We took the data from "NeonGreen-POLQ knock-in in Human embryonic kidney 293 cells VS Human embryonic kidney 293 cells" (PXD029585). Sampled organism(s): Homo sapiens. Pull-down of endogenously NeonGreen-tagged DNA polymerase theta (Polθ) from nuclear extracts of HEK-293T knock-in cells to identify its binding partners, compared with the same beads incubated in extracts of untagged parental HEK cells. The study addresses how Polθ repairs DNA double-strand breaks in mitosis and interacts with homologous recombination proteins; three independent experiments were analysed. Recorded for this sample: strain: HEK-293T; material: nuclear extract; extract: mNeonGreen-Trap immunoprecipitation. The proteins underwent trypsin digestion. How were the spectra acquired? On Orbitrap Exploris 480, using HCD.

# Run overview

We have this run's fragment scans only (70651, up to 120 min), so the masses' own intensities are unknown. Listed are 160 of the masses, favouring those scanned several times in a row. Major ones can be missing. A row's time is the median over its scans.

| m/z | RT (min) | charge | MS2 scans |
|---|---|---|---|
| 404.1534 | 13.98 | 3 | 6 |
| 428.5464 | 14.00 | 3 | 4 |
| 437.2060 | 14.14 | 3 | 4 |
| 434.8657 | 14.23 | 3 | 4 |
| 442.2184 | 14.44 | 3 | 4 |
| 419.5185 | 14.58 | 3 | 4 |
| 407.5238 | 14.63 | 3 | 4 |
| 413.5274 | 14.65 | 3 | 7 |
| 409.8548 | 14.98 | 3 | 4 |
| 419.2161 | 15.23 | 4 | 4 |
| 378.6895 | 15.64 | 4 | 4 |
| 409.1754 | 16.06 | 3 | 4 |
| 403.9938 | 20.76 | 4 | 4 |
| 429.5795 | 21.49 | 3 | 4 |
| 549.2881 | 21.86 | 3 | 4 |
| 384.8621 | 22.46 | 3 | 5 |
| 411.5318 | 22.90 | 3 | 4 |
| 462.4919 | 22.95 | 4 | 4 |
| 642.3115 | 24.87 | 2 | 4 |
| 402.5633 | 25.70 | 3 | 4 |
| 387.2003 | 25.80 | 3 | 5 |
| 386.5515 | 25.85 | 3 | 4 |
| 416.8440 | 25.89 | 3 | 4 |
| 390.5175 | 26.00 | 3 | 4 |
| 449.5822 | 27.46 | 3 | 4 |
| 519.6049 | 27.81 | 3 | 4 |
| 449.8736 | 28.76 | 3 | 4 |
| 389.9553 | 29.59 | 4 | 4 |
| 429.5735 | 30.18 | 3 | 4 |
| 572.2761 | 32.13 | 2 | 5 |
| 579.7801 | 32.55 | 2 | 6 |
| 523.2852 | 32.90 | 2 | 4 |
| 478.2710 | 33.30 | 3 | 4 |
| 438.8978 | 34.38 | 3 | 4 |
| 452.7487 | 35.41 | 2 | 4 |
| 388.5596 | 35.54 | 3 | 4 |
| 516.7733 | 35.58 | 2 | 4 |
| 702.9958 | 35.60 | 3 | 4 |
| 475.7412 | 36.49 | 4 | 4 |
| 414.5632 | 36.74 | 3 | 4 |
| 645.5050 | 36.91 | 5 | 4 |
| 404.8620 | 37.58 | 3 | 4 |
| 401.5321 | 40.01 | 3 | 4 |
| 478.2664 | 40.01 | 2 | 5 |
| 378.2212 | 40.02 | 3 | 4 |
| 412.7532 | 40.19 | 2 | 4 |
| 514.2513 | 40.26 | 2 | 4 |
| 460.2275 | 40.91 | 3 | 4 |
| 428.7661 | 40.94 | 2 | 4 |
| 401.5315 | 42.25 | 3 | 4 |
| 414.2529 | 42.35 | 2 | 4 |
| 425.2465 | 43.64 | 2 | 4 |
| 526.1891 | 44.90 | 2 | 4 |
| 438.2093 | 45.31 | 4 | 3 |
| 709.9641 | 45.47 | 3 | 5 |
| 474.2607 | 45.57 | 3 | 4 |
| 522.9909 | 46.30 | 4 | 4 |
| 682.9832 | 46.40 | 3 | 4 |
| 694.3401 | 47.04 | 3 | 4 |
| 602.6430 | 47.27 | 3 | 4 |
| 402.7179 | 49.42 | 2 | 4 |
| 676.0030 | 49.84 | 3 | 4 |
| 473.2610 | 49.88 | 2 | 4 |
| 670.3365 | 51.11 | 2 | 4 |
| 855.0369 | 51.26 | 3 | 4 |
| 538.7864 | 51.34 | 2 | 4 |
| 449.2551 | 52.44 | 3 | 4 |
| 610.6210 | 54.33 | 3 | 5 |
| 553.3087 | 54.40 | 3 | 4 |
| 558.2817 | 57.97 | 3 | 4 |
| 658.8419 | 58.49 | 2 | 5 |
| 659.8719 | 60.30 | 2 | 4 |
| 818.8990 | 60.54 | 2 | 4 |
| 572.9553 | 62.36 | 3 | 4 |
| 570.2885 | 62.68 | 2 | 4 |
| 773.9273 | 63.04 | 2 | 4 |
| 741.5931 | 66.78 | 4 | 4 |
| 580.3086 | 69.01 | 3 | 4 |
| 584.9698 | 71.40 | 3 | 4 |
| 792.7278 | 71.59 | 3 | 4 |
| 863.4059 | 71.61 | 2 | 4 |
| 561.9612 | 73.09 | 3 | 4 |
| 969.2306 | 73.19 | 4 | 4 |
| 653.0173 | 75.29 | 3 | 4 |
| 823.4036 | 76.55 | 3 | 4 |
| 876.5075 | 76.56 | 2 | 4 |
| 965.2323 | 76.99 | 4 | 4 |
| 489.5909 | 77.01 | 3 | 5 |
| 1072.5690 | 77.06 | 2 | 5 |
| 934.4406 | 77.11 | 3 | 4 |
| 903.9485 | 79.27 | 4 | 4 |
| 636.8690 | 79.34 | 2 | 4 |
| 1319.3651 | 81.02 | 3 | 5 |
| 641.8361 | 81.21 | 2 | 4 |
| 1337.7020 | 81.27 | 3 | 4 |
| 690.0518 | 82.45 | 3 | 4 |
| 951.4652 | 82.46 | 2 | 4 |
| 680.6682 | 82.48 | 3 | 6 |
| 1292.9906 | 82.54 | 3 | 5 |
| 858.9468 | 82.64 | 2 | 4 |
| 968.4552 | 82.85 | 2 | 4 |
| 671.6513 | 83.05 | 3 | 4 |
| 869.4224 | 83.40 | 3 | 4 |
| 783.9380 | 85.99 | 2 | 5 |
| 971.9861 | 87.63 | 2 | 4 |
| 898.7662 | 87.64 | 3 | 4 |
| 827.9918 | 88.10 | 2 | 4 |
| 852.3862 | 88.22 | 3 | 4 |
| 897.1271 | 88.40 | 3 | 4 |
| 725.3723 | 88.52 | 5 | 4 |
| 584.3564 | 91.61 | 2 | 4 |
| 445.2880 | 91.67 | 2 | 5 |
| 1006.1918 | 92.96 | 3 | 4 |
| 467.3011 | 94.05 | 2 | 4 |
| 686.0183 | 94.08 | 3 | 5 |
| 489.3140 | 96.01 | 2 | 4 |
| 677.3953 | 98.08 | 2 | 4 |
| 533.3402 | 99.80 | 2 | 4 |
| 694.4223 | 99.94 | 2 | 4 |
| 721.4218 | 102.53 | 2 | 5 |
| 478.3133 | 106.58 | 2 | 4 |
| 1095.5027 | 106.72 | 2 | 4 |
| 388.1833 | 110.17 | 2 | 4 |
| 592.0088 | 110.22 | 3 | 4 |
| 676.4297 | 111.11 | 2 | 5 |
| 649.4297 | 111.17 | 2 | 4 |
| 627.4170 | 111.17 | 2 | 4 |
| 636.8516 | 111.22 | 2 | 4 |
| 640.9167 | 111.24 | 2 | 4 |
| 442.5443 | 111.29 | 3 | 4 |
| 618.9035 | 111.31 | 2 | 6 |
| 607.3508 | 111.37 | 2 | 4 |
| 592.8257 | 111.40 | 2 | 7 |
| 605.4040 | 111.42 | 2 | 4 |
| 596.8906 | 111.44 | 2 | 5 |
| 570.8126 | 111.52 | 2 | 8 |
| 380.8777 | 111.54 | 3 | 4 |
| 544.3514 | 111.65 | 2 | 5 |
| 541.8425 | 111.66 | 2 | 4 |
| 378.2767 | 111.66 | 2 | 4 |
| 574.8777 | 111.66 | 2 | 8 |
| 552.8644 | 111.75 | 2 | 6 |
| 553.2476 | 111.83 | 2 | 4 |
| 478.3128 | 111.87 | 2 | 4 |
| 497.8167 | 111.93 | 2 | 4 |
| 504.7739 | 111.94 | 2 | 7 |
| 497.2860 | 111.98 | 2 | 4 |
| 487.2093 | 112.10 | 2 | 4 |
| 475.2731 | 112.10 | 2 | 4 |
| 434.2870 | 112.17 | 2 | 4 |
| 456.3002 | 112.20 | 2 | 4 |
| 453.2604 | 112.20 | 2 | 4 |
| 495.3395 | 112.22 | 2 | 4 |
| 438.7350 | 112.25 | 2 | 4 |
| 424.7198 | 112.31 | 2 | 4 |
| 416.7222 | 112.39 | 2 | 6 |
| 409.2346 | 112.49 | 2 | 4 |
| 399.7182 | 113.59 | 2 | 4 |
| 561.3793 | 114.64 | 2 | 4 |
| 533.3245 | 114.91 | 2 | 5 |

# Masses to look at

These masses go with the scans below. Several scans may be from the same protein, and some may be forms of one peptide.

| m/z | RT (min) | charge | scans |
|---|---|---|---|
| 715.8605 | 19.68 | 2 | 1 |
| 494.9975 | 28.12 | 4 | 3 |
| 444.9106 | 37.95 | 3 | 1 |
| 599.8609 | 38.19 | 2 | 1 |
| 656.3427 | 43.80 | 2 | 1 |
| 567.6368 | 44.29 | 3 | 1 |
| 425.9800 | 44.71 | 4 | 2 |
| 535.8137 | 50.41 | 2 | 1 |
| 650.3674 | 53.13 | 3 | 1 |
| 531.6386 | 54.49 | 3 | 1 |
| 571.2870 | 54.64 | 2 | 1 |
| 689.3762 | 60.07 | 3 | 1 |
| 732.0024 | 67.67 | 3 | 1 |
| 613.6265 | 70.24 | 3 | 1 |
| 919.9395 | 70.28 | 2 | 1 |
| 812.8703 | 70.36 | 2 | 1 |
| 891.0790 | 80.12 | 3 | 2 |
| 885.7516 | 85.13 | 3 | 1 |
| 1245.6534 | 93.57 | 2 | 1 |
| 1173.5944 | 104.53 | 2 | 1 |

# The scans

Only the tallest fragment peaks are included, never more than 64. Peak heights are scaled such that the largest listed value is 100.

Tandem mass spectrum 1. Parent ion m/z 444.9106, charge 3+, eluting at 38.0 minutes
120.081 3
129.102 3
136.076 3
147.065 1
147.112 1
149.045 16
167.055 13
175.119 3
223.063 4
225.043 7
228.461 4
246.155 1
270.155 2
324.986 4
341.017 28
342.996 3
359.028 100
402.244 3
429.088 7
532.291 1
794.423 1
ID: IFRDVYHLNR (fairly high)
From: POZ-, AT hook-, and zinc finger-containing protein 1 (PATZ1, Q9HBE1)
Peak assignments:
175.12  y1
402.24  y3
270.16  y4^2+
532.29  b4
794.42  b6
120.08  imm(F)
136.08  imm(Y)

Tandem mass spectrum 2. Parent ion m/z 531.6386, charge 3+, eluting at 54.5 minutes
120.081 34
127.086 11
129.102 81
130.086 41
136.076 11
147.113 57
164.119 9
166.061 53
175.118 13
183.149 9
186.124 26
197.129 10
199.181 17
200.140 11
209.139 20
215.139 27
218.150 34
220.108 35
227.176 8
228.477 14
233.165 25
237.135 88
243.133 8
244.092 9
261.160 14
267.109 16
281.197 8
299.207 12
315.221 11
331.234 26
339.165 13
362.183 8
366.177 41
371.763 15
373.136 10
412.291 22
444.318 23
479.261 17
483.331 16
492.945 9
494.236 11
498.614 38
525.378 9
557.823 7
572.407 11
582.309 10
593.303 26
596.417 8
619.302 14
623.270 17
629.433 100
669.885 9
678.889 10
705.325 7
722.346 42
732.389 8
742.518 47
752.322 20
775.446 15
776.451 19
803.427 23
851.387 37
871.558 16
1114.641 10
ID: VHELNEEIGKLLAK (high)
From: Putative RNA-binding protein Luc7-like 2 (LUC7L2, Q9Y383) (or a close relative)
Peak assignments:
147.11  y1
218.15  y2
331.23  y3
444.32  y4
572.41  y5
629.43  y6
315.22  y6^2+
742.52  y7
371.76  y7^2+
871.56  y8
1114.64  y10
557.82  y10^2+
678.89  y12^2+
498.61  y13^3+
237.14  b2
366.18  b3
479.26  b4
593.30  b5
722.35  b6
851.39  b7
129.10  y1-H2O
130.09  y1-NH3
200.14  y2-H2O
669.89  y12-H2O^2+
705.33  b6-NH3
209.14  a2
186.12  internal-GK
199.18  internal-LL-CO
215.14  internal-EL-CO
227.18  internal-LL
243.13  internal-EL
244.09  internal-NE
267.11  internal-HE
299.21  internal-IGK
373.14  internal-NEE
412.29  internal-IGKL
494.24  internal-HELN

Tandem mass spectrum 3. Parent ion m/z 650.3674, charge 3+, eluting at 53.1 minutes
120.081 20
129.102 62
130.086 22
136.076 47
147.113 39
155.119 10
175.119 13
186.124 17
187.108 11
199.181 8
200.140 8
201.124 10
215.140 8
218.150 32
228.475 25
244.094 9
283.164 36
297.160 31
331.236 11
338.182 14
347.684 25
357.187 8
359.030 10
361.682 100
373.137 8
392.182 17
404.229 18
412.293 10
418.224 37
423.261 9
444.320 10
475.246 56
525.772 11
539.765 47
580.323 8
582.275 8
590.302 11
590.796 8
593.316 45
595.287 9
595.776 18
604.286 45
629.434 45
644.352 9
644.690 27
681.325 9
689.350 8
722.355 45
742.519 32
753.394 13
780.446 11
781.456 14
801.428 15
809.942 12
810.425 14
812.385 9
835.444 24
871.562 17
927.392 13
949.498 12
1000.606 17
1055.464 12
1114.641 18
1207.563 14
Compared with scan 2, the neutral mass is about 356.19 Da heavier. The peaks in common include scan 2's y1, y2, y3, y4, y6, y7, y8 and y10. Moved by the same mass: that scan's b2 to 593.32 (b5 here), b3 to 722.36 (b6 here), b4 to 835.44 (b7 here), b5 to 949.50 (b8 here), b7 to 1207.56 (b10 here).
ID: AERVHELNEEIGKLLAK (high)
From: Putative RNA-binding protein Luc7-like 2 (LUC7L2, Q9Y383)
Peak assignments:
147.11  y1
218.15  y2
331.24  y3
444.32  y4
629.43  y6
742.52  y7
871.56  y8
1000.61  y9
1114.64  y10
357.19  b3
593.32  b5
297.16  b5^2+
722.36  b6
361.68  b6^2+
835.44  b7
418.22  b7^2+
949.50  b8
475.25  b8^2+
539.77  b9^2+
1207.56  b10
604.29  b10^2+
689.35  b12^2+
753.39  b13^2+
809.94  b14^2+
129.10  y1-H2O
130.09  y1-NH3
200.14  y2-H2O
201.12  y2-NH3
595.29  b10-H2O^2+
595.78  b10-NH3^2+
801.43  b14-NH3^2+
644.35  p-H2O^3+
644.69  p-NH3^3+
186.12  internal-GK
244.09  internal-NE
373.14  internal-NEE
412.29  internal-IGKL

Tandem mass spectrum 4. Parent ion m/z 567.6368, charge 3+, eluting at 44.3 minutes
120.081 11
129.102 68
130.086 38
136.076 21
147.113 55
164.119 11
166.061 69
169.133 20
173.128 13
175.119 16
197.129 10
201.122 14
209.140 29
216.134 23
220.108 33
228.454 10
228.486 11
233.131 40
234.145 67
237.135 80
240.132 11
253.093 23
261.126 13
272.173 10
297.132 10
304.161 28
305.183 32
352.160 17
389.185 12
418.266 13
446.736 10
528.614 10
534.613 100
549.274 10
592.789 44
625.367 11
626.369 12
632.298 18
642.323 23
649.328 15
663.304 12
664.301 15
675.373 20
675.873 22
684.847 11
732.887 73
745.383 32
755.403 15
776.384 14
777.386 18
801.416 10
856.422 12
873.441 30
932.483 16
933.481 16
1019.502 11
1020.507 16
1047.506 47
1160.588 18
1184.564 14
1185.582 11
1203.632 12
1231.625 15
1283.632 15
ID: VHDLALRADYEIASK (high)
From: Putative RNA-binding protein Luc7-like 2 (LUC7L2, Q9Y383)
Peak assignments:
147.11  y1
234.15  y2
305.18  y3
418.27  y4
675.37  y12^2+
732.89  y13^2+
801.42  y14^2+
534.61  y14^3+
237.14  b2
352.16  b3
1283.63  b11
642.32  b11^2+
129.10  y1-H2O
130.09  y1-NH3
216.13  y2-H2O
201.12  y4-NH3^2+
209.14  a2
136.08  imm(Y)
675.87  y12^2+ iso1

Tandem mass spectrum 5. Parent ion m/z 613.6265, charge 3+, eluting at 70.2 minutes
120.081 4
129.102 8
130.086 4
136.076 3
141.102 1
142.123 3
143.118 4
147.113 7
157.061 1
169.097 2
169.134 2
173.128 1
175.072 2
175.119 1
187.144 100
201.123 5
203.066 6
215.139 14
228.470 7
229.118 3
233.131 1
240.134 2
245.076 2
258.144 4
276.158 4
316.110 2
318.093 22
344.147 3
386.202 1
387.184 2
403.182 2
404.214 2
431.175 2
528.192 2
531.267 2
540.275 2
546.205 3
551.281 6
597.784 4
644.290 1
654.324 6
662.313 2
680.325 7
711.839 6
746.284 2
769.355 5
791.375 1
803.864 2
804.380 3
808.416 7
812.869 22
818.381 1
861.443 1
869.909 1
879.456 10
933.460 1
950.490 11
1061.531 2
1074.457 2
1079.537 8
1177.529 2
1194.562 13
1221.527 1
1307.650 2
ID: TLSDDLDEAAKEFQEK (high)
From: RNA cytidine acetyltransferase (NAT10, Q9H0A0)
Peak assignments:
147.11  y1
276.16  y2
404.21  y3
551.28  y4
680.33  y5
808.42  y6
879.46  y7
950.49  y8
1079.54  y9
540.28  y9^2+
1194.56  y10
597.78  y10^2+
1307.65  y11
654.32  y11^2+
711.84  y12^2+
769.36  y13^2+
812.87  y14^2+
215.14  b2
129.10  y1-H2O
130.09  y1-NH3
258.14  y2-H2O
386.20  y3-H2O
387.18  y3-NH3
662.31  y5-H2O
861.44  y7-H2O
933.46  y8-NH3
1061.53  y9-H2O
531.27  y9-H2O^2+
1177.53  y10-NH3
803.86  y14-H2O^2+
187.14  a2
173.13  internal-LS-CO
175.07  internal-SD-CO
201.12  internal-LS
203.07  internal-SD
229.12  internal-DL
245.08  internal-DE
318.09  internal-SDD
344.15  internal-DDL
431.18  internal-LSDD
120.08  imm(F)

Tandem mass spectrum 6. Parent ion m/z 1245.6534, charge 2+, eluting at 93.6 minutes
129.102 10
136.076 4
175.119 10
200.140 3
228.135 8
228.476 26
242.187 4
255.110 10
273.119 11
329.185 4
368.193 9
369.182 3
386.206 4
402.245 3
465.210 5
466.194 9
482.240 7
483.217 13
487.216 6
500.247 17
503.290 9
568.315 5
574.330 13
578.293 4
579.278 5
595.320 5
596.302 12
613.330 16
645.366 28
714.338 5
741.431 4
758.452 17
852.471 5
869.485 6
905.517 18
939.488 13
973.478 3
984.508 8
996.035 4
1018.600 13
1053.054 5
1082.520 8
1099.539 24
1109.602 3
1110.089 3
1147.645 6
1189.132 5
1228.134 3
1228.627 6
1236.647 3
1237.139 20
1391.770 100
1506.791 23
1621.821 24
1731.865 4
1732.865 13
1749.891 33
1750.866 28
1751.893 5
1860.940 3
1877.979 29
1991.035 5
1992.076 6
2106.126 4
ID: NGTLNIKQDDPFELFIAATNIR (high)
From: RNA cytidine acetyltransferase (NAT10, Q9H0A0)
Peak assignments:
175.12  y1
402.25  y3
503.29  y4
574.33  y5
645.37  y6
758.45  y7
905.52  y8
1018.60  y9
1147.65  y10
1391.77  y12
1506.79  y13
1621.82  y14
1749.89  y15
1877.98  y16
939.49  y16^2+
1991.04  y17
996.04  y17^2+
1053.05  y18^2+
1109.60  y19^2+
273.12  b3
386.21  b4
500.25  b5
613.33  b6
741.43  b7
869.49  b8
984.51  b9
1099.54  b10
1732.87  b15
1731.87  y15-H2O
1860.94  y16-NH3
255.11  b3-H2O
368.19  b4-H2O
369.18  b4-NH3
482.24  b5-H2O
483.22  b5-NH3
595.32  b6-H2O
596.30  b6-NH3
1082.52  b10-NH3
1236.65  p-H2O^2+
1237.14  p-NH3^2+
200.14  internal-LN-CO
228.14  internal-LN
242.19  internal-IK
329.19  internal-TLN
487.22  internal-KQDD

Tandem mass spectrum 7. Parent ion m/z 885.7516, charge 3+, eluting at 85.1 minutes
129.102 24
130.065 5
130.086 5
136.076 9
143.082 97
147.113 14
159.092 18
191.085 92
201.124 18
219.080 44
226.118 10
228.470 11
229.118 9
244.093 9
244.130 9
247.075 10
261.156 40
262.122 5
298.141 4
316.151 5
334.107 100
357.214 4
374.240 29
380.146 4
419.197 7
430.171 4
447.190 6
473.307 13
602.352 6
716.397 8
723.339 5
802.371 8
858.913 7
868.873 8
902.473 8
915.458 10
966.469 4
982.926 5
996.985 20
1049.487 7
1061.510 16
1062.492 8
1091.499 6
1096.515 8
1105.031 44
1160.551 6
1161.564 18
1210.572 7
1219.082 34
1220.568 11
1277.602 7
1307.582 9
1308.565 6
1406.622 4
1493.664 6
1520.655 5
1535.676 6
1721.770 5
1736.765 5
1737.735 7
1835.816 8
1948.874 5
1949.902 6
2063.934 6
ID: SMDLSEYIIRGDDEEWNEVLNK (fairly high)
From: RNA cytidine acetyltransferase (NAT10, Q9H0A0)
Peak assignments:
147.11  y1
261.16  y2
374.24  y3
473.31  y4
602.35  y5
716.40  y6
902.47  y7
1160.55  y9
802.37  y13^2+
858.91  y14^2+
915.46  y15^2+
996.99  y16^2+
1061.51  y17^2+
1105.03  y18^2+
1161.56  y19^2+
1219.08  y20^2+
219.08  b2
334.11  b3
447.19  b4
129.10  y1-H2O
130.09  y1-NH3
244.13  y2-NH3
357.21  y3-NH3
1096.52  y18-NH3^2+
1210.57  y20-NH3^2+
868.87  b15-NH3^2+
191.09  a2
419.20  a4
201.12  internal-LS
229.12  internal-DL
244.09  internal-NE
247.08  internal-MD
298.14  internal-DLS-H2O
316.15  internal-DLS
380.15  internal-SEY
430.17  internal-EWN
136.08  imm(Y)
159.09  imm(W)

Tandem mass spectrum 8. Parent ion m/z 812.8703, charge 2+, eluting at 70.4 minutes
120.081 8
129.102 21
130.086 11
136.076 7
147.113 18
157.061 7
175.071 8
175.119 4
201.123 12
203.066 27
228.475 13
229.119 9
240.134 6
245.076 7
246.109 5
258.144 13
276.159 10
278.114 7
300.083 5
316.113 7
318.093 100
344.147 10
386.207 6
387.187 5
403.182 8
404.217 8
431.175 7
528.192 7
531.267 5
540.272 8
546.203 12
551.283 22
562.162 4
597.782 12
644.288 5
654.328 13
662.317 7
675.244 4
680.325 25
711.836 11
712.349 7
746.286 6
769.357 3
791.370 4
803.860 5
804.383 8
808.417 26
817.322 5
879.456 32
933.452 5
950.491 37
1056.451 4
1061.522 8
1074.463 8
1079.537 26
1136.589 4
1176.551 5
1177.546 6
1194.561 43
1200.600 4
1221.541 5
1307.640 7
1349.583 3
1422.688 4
Against scan 5, this peptide measures about 214.13 Da lighter. Shared peaks include scan 5's y9, y9^2+, y10, y10^2+, y11, y11^2+, y12^2+ and y13^2+.
ID: SDDLDEAAKEFQEK (high)
From: RNA cytidine acetyltransferase (NAT10, Q9H0A0)
Peak assignments:
147.11  y1
276.16  y2
404.22  y3
551.28  y4
680.33  y5
808.42  y6
879.46  y7
950.49  y8
1079.54  y9
540.27  y9^2+
1194.56  y10
597.78  y10^2+
1307.64  y11
654.33  y11^2+
1422.69  y12
711.84  y12^2+
769.36  y13^2+
203.07  b2
318.09  b3
431.18  b4
546.20  b5
675.24  b6
746.29  b7
817.32  b8
1074.46  b10
1221.54  b11
1349.58  b12
129.10  y1-H2O
130.09  y1-NH3
258.14  y2-H2O
386.21  y3-H2O
387.19  y3-NH3
662.32  y5-H2O
933.45  y8-NH3
1061.52  y9-H2O
531.27  y9-H2O^2+
1176.55  y10-H2O
1177.55  y10-NH3
300.08  b3-H2O
528.19  b5-H2O
1056.45  b10-H2O
175.07  a2
403.18  a4
803.86  p-H2O^2+
201.12  internal-DL-CO
229.12  internal-DL
245.08  internal-DE
316.11  internal-DEA
344.15  internal-DDL
120.08  imm(F)

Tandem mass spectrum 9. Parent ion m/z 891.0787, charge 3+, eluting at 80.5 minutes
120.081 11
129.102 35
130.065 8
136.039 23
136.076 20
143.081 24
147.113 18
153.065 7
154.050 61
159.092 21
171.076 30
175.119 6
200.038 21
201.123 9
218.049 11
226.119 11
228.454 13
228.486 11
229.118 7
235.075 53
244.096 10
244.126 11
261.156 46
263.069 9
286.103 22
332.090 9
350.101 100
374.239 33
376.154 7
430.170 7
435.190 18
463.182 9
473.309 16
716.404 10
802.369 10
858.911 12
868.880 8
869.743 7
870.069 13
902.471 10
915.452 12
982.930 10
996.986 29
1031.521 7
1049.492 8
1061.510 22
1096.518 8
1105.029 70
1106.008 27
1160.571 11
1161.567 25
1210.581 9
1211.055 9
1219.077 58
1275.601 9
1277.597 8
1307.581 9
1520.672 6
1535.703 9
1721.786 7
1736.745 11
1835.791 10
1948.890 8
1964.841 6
Compared with scan 7, the neutral mass is about 15.98 Da heavier. The peaks in common include that scan's y13^2+, y14^2+, y15^2+, y16^2+, y17^2+, y18^2+, y19^2+ and y20^2+. Moved by the same mass: scan 7's b4 to 463.18.
ID: SM[+15.9949]DLSEYIIRGDDEEWNEVLNK (high)
From: RNA cytidine acetyltransferase (NAT10, Q9H0A0)
Peak assignments:
147.11  y1
261.16  y2
374.24  y3
473.31  y4
902.47  y7
1031.52  y8
1160.57  y9
1275.60  y10
802.37  y13^2+
858.91  y14^2+
915.45  y15^2+
996.99  y16^2+
1061.51  y17^2+
1105.03  y18^2+
1161.57  y19^2+
1219.08  y20^2+
235.08  b2
350.10  b3
463.18  b4
129.10  y1-H2O
244.13  y2-NH3
1096.52  y18-NH3^2+
1210.58  y20-NH3^2+
171.08  b2-CH4SO
286.10  b3-CH4SO
332.09  b3-H2O
435.19  a4
869.74  p-CH4SO^3+
201.12  internal-LS
229.12  internal-DL
263.07  internal-M[+15.9949]D
376.15  internal-M[+15.9949]DL
430.17  internal-EWN
136.08  imm(Y)
159.09  imm(W)
870.07  p-CH4SO^3+ iso1

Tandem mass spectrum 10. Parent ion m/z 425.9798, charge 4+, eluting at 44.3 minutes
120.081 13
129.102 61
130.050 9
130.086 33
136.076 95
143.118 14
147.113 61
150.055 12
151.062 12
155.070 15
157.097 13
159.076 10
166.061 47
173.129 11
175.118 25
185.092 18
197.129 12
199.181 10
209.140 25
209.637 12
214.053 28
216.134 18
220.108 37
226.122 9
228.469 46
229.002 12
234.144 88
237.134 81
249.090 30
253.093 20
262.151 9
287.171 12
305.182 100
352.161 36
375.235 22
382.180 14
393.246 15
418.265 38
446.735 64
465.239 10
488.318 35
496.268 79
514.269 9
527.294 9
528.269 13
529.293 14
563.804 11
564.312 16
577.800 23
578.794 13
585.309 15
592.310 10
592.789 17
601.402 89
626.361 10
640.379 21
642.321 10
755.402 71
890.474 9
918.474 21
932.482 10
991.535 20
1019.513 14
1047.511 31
The same neutral mass as scan 4, at another charge and at about the same time. The peaks in common include that scan's b2, b3, b11^2+, y1, y2, y3 and y4.
ID: VHDLALRADYEIASK (high)
From: Putative RNA-binding protein Luc7-like 2 (LUC7L2, Q9Y383)
Peak assignments:
147.11  y1
234.14  y2
305.18  y3
418.27  y4
209.64  y4^2+
237.13  b2
352.16  b3
991.54  b9
496.27  b9^2+
577.80  b10^2+
642.32  b11^2+
129.10  y1-H2O
130.09  y1-NH3
216.13  y2-H2O
287.17  y3-H2O
529.29  y5-H2O
209.14  a2
159.08  internal-AS
253.09  internal-HD
136.08  imm(Y)

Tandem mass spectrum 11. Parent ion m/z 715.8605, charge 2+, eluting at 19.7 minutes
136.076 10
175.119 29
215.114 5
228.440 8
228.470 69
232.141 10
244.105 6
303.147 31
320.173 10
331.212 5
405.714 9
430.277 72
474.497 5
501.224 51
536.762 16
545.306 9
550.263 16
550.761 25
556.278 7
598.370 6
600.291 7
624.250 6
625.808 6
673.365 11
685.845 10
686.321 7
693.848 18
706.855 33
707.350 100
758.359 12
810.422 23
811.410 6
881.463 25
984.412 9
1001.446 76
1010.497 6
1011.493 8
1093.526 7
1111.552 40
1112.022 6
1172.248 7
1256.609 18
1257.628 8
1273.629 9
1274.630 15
ID: YRTEAHQDVVGR (high)
From: RNA cytidine acetyltransferase (NAT10, Q9H0A0)
Peak assignments:
175.12  y1
232.14  y2
331.21  y3
430.28  y4
545.31  y5
673.37  y6
810.42  y7
405.71  y7^2+
881.46  y8
1010.50  y9
1111.55  y10
556.28  y10^2+
320.17  b2
550.26  b4
758.36  b6
1001.45  b8
501.22  b8^2+
550.76  b9^2+
600.29  b10^2+
1256.61  b11
215.11  y2-NH3
625.81  y11-NH3^2+
303.15  b2-NH3
984.41  b8-NH3
706.86  p-H2O^2+
707.35  p-NH3^2+
136.08  imm(Y)

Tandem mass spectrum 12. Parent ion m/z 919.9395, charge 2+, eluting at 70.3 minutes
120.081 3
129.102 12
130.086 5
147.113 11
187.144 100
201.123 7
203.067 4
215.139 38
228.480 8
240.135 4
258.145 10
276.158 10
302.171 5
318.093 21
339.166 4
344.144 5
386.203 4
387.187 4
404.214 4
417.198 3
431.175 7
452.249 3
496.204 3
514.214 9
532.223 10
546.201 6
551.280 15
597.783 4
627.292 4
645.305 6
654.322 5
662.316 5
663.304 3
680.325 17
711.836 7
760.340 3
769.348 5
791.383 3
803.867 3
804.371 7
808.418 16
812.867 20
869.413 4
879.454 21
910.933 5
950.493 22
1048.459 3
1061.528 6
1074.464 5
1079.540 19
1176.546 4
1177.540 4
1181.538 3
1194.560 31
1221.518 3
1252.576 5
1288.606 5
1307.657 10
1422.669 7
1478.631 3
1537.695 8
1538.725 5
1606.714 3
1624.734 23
Same neutral mass as scan 5, at another charge and at about the same time. The peaks in common include that scan's y9, y10, y10^2+, y11, y11^2+, y12^2+, y13^2+ and y14^2+.
ID: TLSDDLDEAAKEFQEK (high)
From: RNA cytidine acetyltransferase (NAT10, Q9H0A0)
Peak assignments:
147.11  y1
276.16  y2
404.21  y3
551.28  y4
680.33  y5
808.42  y6
879.45  y7
950.49  y8
1079.54  y9
1194.56  y10
597.78  y10^2+
1307.66  y11
654.32  y11^2+
1422.67  y12
711.84  y12^2+
1537.70  y13
769.35  y13^2+
1624.73  y14
812.87  y14^2+
869.41  y15^2+
215.14  b2
302.17  b3
417.20  b4
532.22  b5
645.31  b6
760.34  b7
1288.61  b12
129.10  y1-H2O
130.09  y1-NH3
258.15  y2-H2O
386.20  y3-H2O
387.19  y3-NH3
662.32  y5-H2O
663.30  y5-NH3
791.38  y6-NH3
1061.53  y9-H2O
1176.55  y10-H2O
1177.54  y10-NH3
1606.71  y14-H2O
803.87  y14-H2O^2+
514.21  b5-H2O
627.29  b6-H2O
187.14  a2
910.93  p-H2O^2+
201.12  internal-LS
203.07  internal-SD
318.09  internal-SDD
344.14  internal-DDL
431.18  internal-LSDD
120.08  imm(F)

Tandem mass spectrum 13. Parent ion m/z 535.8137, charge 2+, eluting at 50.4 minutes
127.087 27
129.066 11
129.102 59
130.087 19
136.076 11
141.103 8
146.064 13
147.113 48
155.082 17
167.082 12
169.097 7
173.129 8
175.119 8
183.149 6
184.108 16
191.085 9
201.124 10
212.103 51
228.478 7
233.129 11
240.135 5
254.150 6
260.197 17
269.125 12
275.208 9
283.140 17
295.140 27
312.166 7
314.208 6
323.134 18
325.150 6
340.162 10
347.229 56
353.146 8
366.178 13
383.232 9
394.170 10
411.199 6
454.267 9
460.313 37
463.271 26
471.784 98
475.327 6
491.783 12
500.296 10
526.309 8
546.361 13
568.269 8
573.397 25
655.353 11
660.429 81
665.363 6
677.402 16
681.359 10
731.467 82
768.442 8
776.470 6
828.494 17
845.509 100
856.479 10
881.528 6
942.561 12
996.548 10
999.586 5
ID: AGPNASIISLK (high)
From: RNA cytidine acetyltransferase (NAT10, Q9H0A0)
Peak assignments:
147.11  y1
260.20  y2
347.23  y3
460.31  y4
573.40  y5
660.43  y6
731.47  y7
845.51  y8
942.56  y9
471.78  y9^2+
999.59  y10
500.30  y10^2+
129.07  b2
340.16  b4
411.20  b5
129.10  y1-H2O
130.09  y1-NH3
463.27  y9-NH3^2+
491.78  y10-NH3^2+
323.13  b4-NH3
394.17  b5-NH3
312.17  a4
127.09  internal-GP-CO
155.08  internal-GP
173.13  internal-SI-CO
184.11  internal-PN-CO
201.12  internal-SI
212.10  internal-PN
269.13  internal-GPN
283.14  internal-PNA
314.21  internal-SII
Probable co-eluting peptide: LPAAGVGDM[+15.9949]VMATVKK, charge 3, m/z 535.29; its peaks: y2 275.21, y4 475.33, y5 546.36, y6 677.40, b8 681.36, y7 776.47

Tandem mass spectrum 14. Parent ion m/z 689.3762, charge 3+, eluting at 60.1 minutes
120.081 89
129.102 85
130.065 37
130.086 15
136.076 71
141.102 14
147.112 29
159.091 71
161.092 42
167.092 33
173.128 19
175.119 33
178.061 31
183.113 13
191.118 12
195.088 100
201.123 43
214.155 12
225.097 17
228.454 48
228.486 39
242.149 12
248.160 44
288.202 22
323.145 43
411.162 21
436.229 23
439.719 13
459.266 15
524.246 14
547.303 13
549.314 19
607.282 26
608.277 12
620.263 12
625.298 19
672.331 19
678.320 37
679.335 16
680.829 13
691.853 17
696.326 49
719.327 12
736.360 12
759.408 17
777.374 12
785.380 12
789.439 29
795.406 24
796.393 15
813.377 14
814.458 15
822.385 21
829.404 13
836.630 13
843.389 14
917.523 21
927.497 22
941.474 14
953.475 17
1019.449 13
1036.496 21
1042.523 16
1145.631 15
ID: GHQLLSADVDIKELAVETK (high)
From: Vesicle-fusing ATPase (NSF, P46459)
Peak assignments:
147.11  y1
248.16  y2
547.30  y5
789.44  y7
917.52  y8
459.27  y8^2+
1145.63  y10
759.41  y14^2+
195.09  b2
323.15  b3
436.23  b4
549.31  b5
1036.50  b10
129.10  y1-H2O
130.09  y1-NH3
927.50  y17-H2O^2+
167.09  a2

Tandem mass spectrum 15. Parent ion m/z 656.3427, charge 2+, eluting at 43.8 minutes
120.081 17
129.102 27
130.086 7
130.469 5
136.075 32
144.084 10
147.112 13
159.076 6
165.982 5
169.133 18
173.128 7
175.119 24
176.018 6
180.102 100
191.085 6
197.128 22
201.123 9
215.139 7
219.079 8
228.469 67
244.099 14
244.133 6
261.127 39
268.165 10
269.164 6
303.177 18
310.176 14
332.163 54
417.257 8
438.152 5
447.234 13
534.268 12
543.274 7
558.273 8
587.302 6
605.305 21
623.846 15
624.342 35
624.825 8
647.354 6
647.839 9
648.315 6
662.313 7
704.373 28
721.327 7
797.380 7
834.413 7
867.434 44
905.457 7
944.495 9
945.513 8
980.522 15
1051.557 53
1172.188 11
ID: LM[+15.9949]ALYVASHYK (high)
From: RNA cytidine acetyltransferase (NAT10, Q9H0A0)
Peak assignments:
147.11  y1
310.18  y2
447.23  y3
534.27  y4
605.31  y5
704.37  y6
867.43  y7
980.52  y8
1051.56  y9
261.13  b2
332.16  b3
129.10  y1-H2O
130.09  y1-NH3
197.13  b2-CH4SO
268.17  b3-CH4SO
624.34  p-CH4SO^2+
136.08  imm(Y)

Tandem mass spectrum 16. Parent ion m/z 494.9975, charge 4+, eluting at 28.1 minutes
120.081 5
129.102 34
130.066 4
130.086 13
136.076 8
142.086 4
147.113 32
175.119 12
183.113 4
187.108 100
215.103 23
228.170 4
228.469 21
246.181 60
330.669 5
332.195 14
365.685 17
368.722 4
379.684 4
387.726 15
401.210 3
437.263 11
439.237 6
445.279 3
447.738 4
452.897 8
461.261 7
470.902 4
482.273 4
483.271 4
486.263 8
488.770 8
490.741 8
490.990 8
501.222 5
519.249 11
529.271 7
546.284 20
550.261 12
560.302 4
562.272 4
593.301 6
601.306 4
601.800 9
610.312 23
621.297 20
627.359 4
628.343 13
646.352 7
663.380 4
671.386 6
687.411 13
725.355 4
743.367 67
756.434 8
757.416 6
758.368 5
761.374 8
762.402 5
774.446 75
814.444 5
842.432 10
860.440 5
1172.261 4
Compared with scan 11, the neutral mass is about 546.25 Da heavier. Recurring here: scan 11's b4, b8^2+ and y1.
ID: YRTEAHQDVVGRFNER (fairly high)
From: RNA cytidine acetyltransferase (NAT10, Q9H0A0)
Peak assignments:
175.12  y1
439.24  y7^2+
488.77  y8^2+
546.28  y9^2+
610.31  y10^2+
452.90  y11^3+
550.26  b4
621.30  b5
379.68  b6^2+
501.22  b8^2+
761.37  y6-NH3
860.44  y7-NH3
601.31  y10-H2O^2+
601.80  y10-NH3^2+
593.30  a5
490.74  p-NH3^4+
120.08  imm(F)
136.08  imm(Y)
490.99  p-NH3^4+ iso1

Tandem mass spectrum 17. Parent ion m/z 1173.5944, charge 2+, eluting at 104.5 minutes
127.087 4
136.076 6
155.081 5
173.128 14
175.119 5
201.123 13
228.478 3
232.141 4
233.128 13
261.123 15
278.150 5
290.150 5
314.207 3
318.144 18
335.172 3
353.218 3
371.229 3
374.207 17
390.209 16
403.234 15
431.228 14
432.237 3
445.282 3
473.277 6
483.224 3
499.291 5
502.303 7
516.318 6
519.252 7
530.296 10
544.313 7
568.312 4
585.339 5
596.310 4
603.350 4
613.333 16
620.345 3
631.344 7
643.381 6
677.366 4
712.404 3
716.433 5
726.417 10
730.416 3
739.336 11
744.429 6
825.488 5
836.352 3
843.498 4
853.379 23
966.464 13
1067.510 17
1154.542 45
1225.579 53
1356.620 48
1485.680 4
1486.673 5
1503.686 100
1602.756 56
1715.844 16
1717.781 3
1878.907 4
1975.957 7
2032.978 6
ID: SLLGPYLVFMASTINGYEGTGR (high)
From: RNA cytidine acetyltransferase (NAT10, Q9H0A0)
Peak assignments:
175.12  y1
232.14  y2
390.21  y4
519.25  y5
739.34  y7
853.38  y8
966.46  y9
1067.51  y10
1154.54  y11
1225.58  y12
1356.62  y13
1503.69  y14
1602.76  y15
1715.84  y16
1878.91  y17
1975.96  y18
2032.98  y19
201.12  b2
314.21  b3
371.23  b4
631.34  b6
744.43  b7
843.50  b8
836.35  y8-NH3
1485.68  y14-H2O
1486.67  y14-NH3
353.22  b4-H2O
613.33  b6-H2O
726.42  b7-H2O
825.49  b8-H2O
173.13  a2
603.35  a6
716.43  a7
127.09  internal-GP-CO
155.08  internal-GP
233.13  internal-PY-CO
261.12  internal-PY
318.14  internal-GPY
374.21  internal-PYL
431.23  internal-LGPY
473.28  internal-PYLV
620.35  internal-PYLVF
136.08  imm(Y)

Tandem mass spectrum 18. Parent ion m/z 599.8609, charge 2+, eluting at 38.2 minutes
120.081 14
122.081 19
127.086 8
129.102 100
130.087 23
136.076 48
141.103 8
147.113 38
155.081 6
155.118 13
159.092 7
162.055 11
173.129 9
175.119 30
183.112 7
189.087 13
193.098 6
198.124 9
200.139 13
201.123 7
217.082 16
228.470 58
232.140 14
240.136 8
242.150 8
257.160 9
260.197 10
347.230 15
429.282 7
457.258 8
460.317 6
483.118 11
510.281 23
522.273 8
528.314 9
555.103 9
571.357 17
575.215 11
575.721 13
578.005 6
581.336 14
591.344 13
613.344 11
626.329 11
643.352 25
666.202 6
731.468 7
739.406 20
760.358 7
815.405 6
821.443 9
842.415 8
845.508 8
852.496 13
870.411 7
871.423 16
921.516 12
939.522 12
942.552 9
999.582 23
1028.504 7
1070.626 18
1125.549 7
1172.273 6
Relative to scan 13, this peptide measures about 128.09 Da heavier. The peaks in common include scan 13's y1, y2, y3, y4, y7, y8, y9 and y10. Moved by the same mass: scan 13's b2 to 257.16 (b3 here).
ID: KAGPNASIISLK (high)
From: RNA cytidine acetyltransferase (NAT10, Q9H0A0)
Peak assignments:
147.11  y1
260.20  y2
347.23  y3
460.32  y4
731.47  y7
845.51  y8
942.55  y9
999.58  y10
1070.63  y11
200.14  b2
257.16  b3
626.33  b7
739.41  b8
852.50  b9
939.52  b10
129.10  y1-H2O
130.09  y1-NH3
183.11  b2-NH3
240.14  b3-NH3
522.27  b6-NH3
921.52  b10-H2O
591.34  p-NH3^2+

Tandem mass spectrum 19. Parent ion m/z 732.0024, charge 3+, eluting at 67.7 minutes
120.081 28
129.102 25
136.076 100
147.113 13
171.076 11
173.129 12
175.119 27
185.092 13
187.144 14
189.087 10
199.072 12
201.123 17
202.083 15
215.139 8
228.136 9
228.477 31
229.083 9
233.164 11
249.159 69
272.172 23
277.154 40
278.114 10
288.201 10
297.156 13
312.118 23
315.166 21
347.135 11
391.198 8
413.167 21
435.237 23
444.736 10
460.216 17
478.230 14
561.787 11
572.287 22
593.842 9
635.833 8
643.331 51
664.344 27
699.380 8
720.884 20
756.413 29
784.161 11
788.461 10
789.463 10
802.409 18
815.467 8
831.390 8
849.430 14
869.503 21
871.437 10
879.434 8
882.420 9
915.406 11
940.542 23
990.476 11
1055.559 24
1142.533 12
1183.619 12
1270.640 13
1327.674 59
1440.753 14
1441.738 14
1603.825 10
ID: [+42.0106]-ADTTPNGPQGAGAVQFMM[+15.9949]TNK (low); [+42.0106]-ADTTPNGPQGAGAVQFM[+15.9949]MTNK (low)
These differ only in where the modification sits.
From: Transmembrane protein 33 (TMEM33, P57088)
Peak assignments (best match):
147.11  y1
915.41  y7
1142.53  y10
882.42  y17^2+
229.08  b2
129.10  y1-H2O
312.12  b3-H2O
413.17  b4-H2O
120.08  imm(F)
Probable co-eluting peptide: IYNSIYIGSQDALIAHYPR, charge 3, m/z 732.05; its peaks: y1 175.12, y2 272.17, b2 277.15, b3 391.20, y3 435.24, b4 478.23, y5 643.33, y6 756.41, y7 869.50, y8 940.54, y9 1055.56, y10 1183.62, y12 1327.67, y13 1440.75, y14 1603.83

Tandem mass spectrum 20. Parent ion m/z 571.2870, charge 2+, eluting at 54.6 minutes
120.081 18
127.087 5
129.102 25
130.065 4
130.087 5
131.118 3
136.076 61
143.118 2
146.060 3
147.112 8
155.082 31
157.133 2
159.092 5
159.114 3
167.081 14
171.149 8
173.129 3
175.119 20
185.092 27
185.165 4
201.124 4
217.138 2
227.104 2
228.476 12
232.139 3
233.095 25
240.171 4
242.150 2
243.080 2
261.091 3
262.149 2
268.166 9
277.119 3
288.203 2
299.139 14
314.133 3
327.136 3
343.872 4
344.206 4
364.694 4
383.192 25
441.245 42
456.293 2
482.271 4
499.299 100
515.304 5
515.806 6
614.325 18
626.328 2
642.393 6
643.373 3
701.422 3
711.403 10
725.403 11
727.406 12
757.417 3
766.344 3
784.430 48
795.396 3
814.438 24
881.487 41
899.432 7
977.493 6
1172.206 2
ID: EMPGLDPNLR (high)
From: S1 RNA-binding domain-containing protein 1 (SRBD1, Q8N5C6)
Peak assignments:
175.12  y1
288.20  y2
499.30  y4
614.33  y5
727.41  y6
784.43  y7
881.49  y8
441.25  y8^2+
261.09  b2
482.27  y4-NH3
243.08  b2-H2O
233.10  a2
127.09  internal-PG-CO
155.08  internal-PG
268.17  internal-PGL
383.19  internal-PGLD

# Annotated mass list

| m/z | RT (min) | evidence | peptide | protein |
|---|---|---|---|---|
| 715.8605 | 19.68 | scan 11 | YRTEAHQDVVGR | NAT10 |
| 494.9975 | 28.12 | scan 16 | YRTEAHQDVVGRFNER | NAT10 |
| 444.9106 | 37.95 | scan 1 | IFRDVYHLNR | PATZ1 |
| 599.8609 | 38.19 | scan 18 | KAGPNASIISLK | NAT10 |
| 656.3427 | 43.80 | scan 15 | LM[+15.9949]ALYVASHYK | NAT10 |
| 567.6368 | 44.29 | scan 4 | VHDLALRADYEIASK | LUC7L2 |
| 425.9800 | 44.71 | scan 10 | VHDLALRADYEIASK | LUC7L2 |
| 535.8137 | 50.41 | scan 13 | AGPNASIISLK | NAT10 |
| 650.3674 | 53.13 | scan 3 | AERVHELNEEIGKLLAK | LUC7L2 |
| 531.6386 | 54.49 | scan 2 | VHELNEEIGKLLAK | LUC7L2 (or a close relative) |
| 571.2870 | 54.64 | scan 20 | EMPGLDPNLR | SRBD1 |
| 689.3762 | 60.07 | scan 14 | GHQLLSADVDIKELAVETK | NSF |
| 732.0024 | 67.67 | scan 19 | [+42.0106]-ADTTPNGPQGAGAVQFMM[+15.9949]TNK (site uncertain) | TMEM33 |
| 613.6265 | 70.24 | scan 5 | TLSDDLDEAAKEFQEK | NAT10 |
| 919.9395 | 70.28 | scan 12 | TLSDDLDEAAKEFQEK | NAT10 |
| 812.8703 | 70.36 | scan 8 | SDDLDEAAKEFQEK | NAT10 |
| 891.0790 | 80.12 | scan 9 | SM[+15.9949]DLSEYIIRGDDEEWNEVLNK | NAT10 |
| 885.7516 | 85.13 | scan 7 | SMDLSEYIIRGDDEEWNEVLNK | NAT10 |
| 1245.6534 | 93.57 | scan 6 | NGTLNIKQDDPFELFIAATNIR | NAT10 |
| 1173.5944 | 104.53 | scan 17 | SLLGPYLVFMASTINGYEGTGR | NAT10 |

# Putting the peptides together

- Scans 2, 3, 4 and 10: 3 peptides of Putative RNA-binding protein Luc7-like 2 (LUC7L2, Q9Y383). These scans cover residues 62-76 and 123-139 of its 392 residues. 1 of the peptides could also come from a close relative.
- Scans 5, 6, 7, 8, 9, 11, 12, 13, 15, 16, 17 and 18: 10 peptides of RNA cytidine acetyltransferase (NAT10, Q9H0A0). These scans cover residues 82-103, 171-186, 400-421, 529-539, 932-947 and 957-989 of its 1025 residues.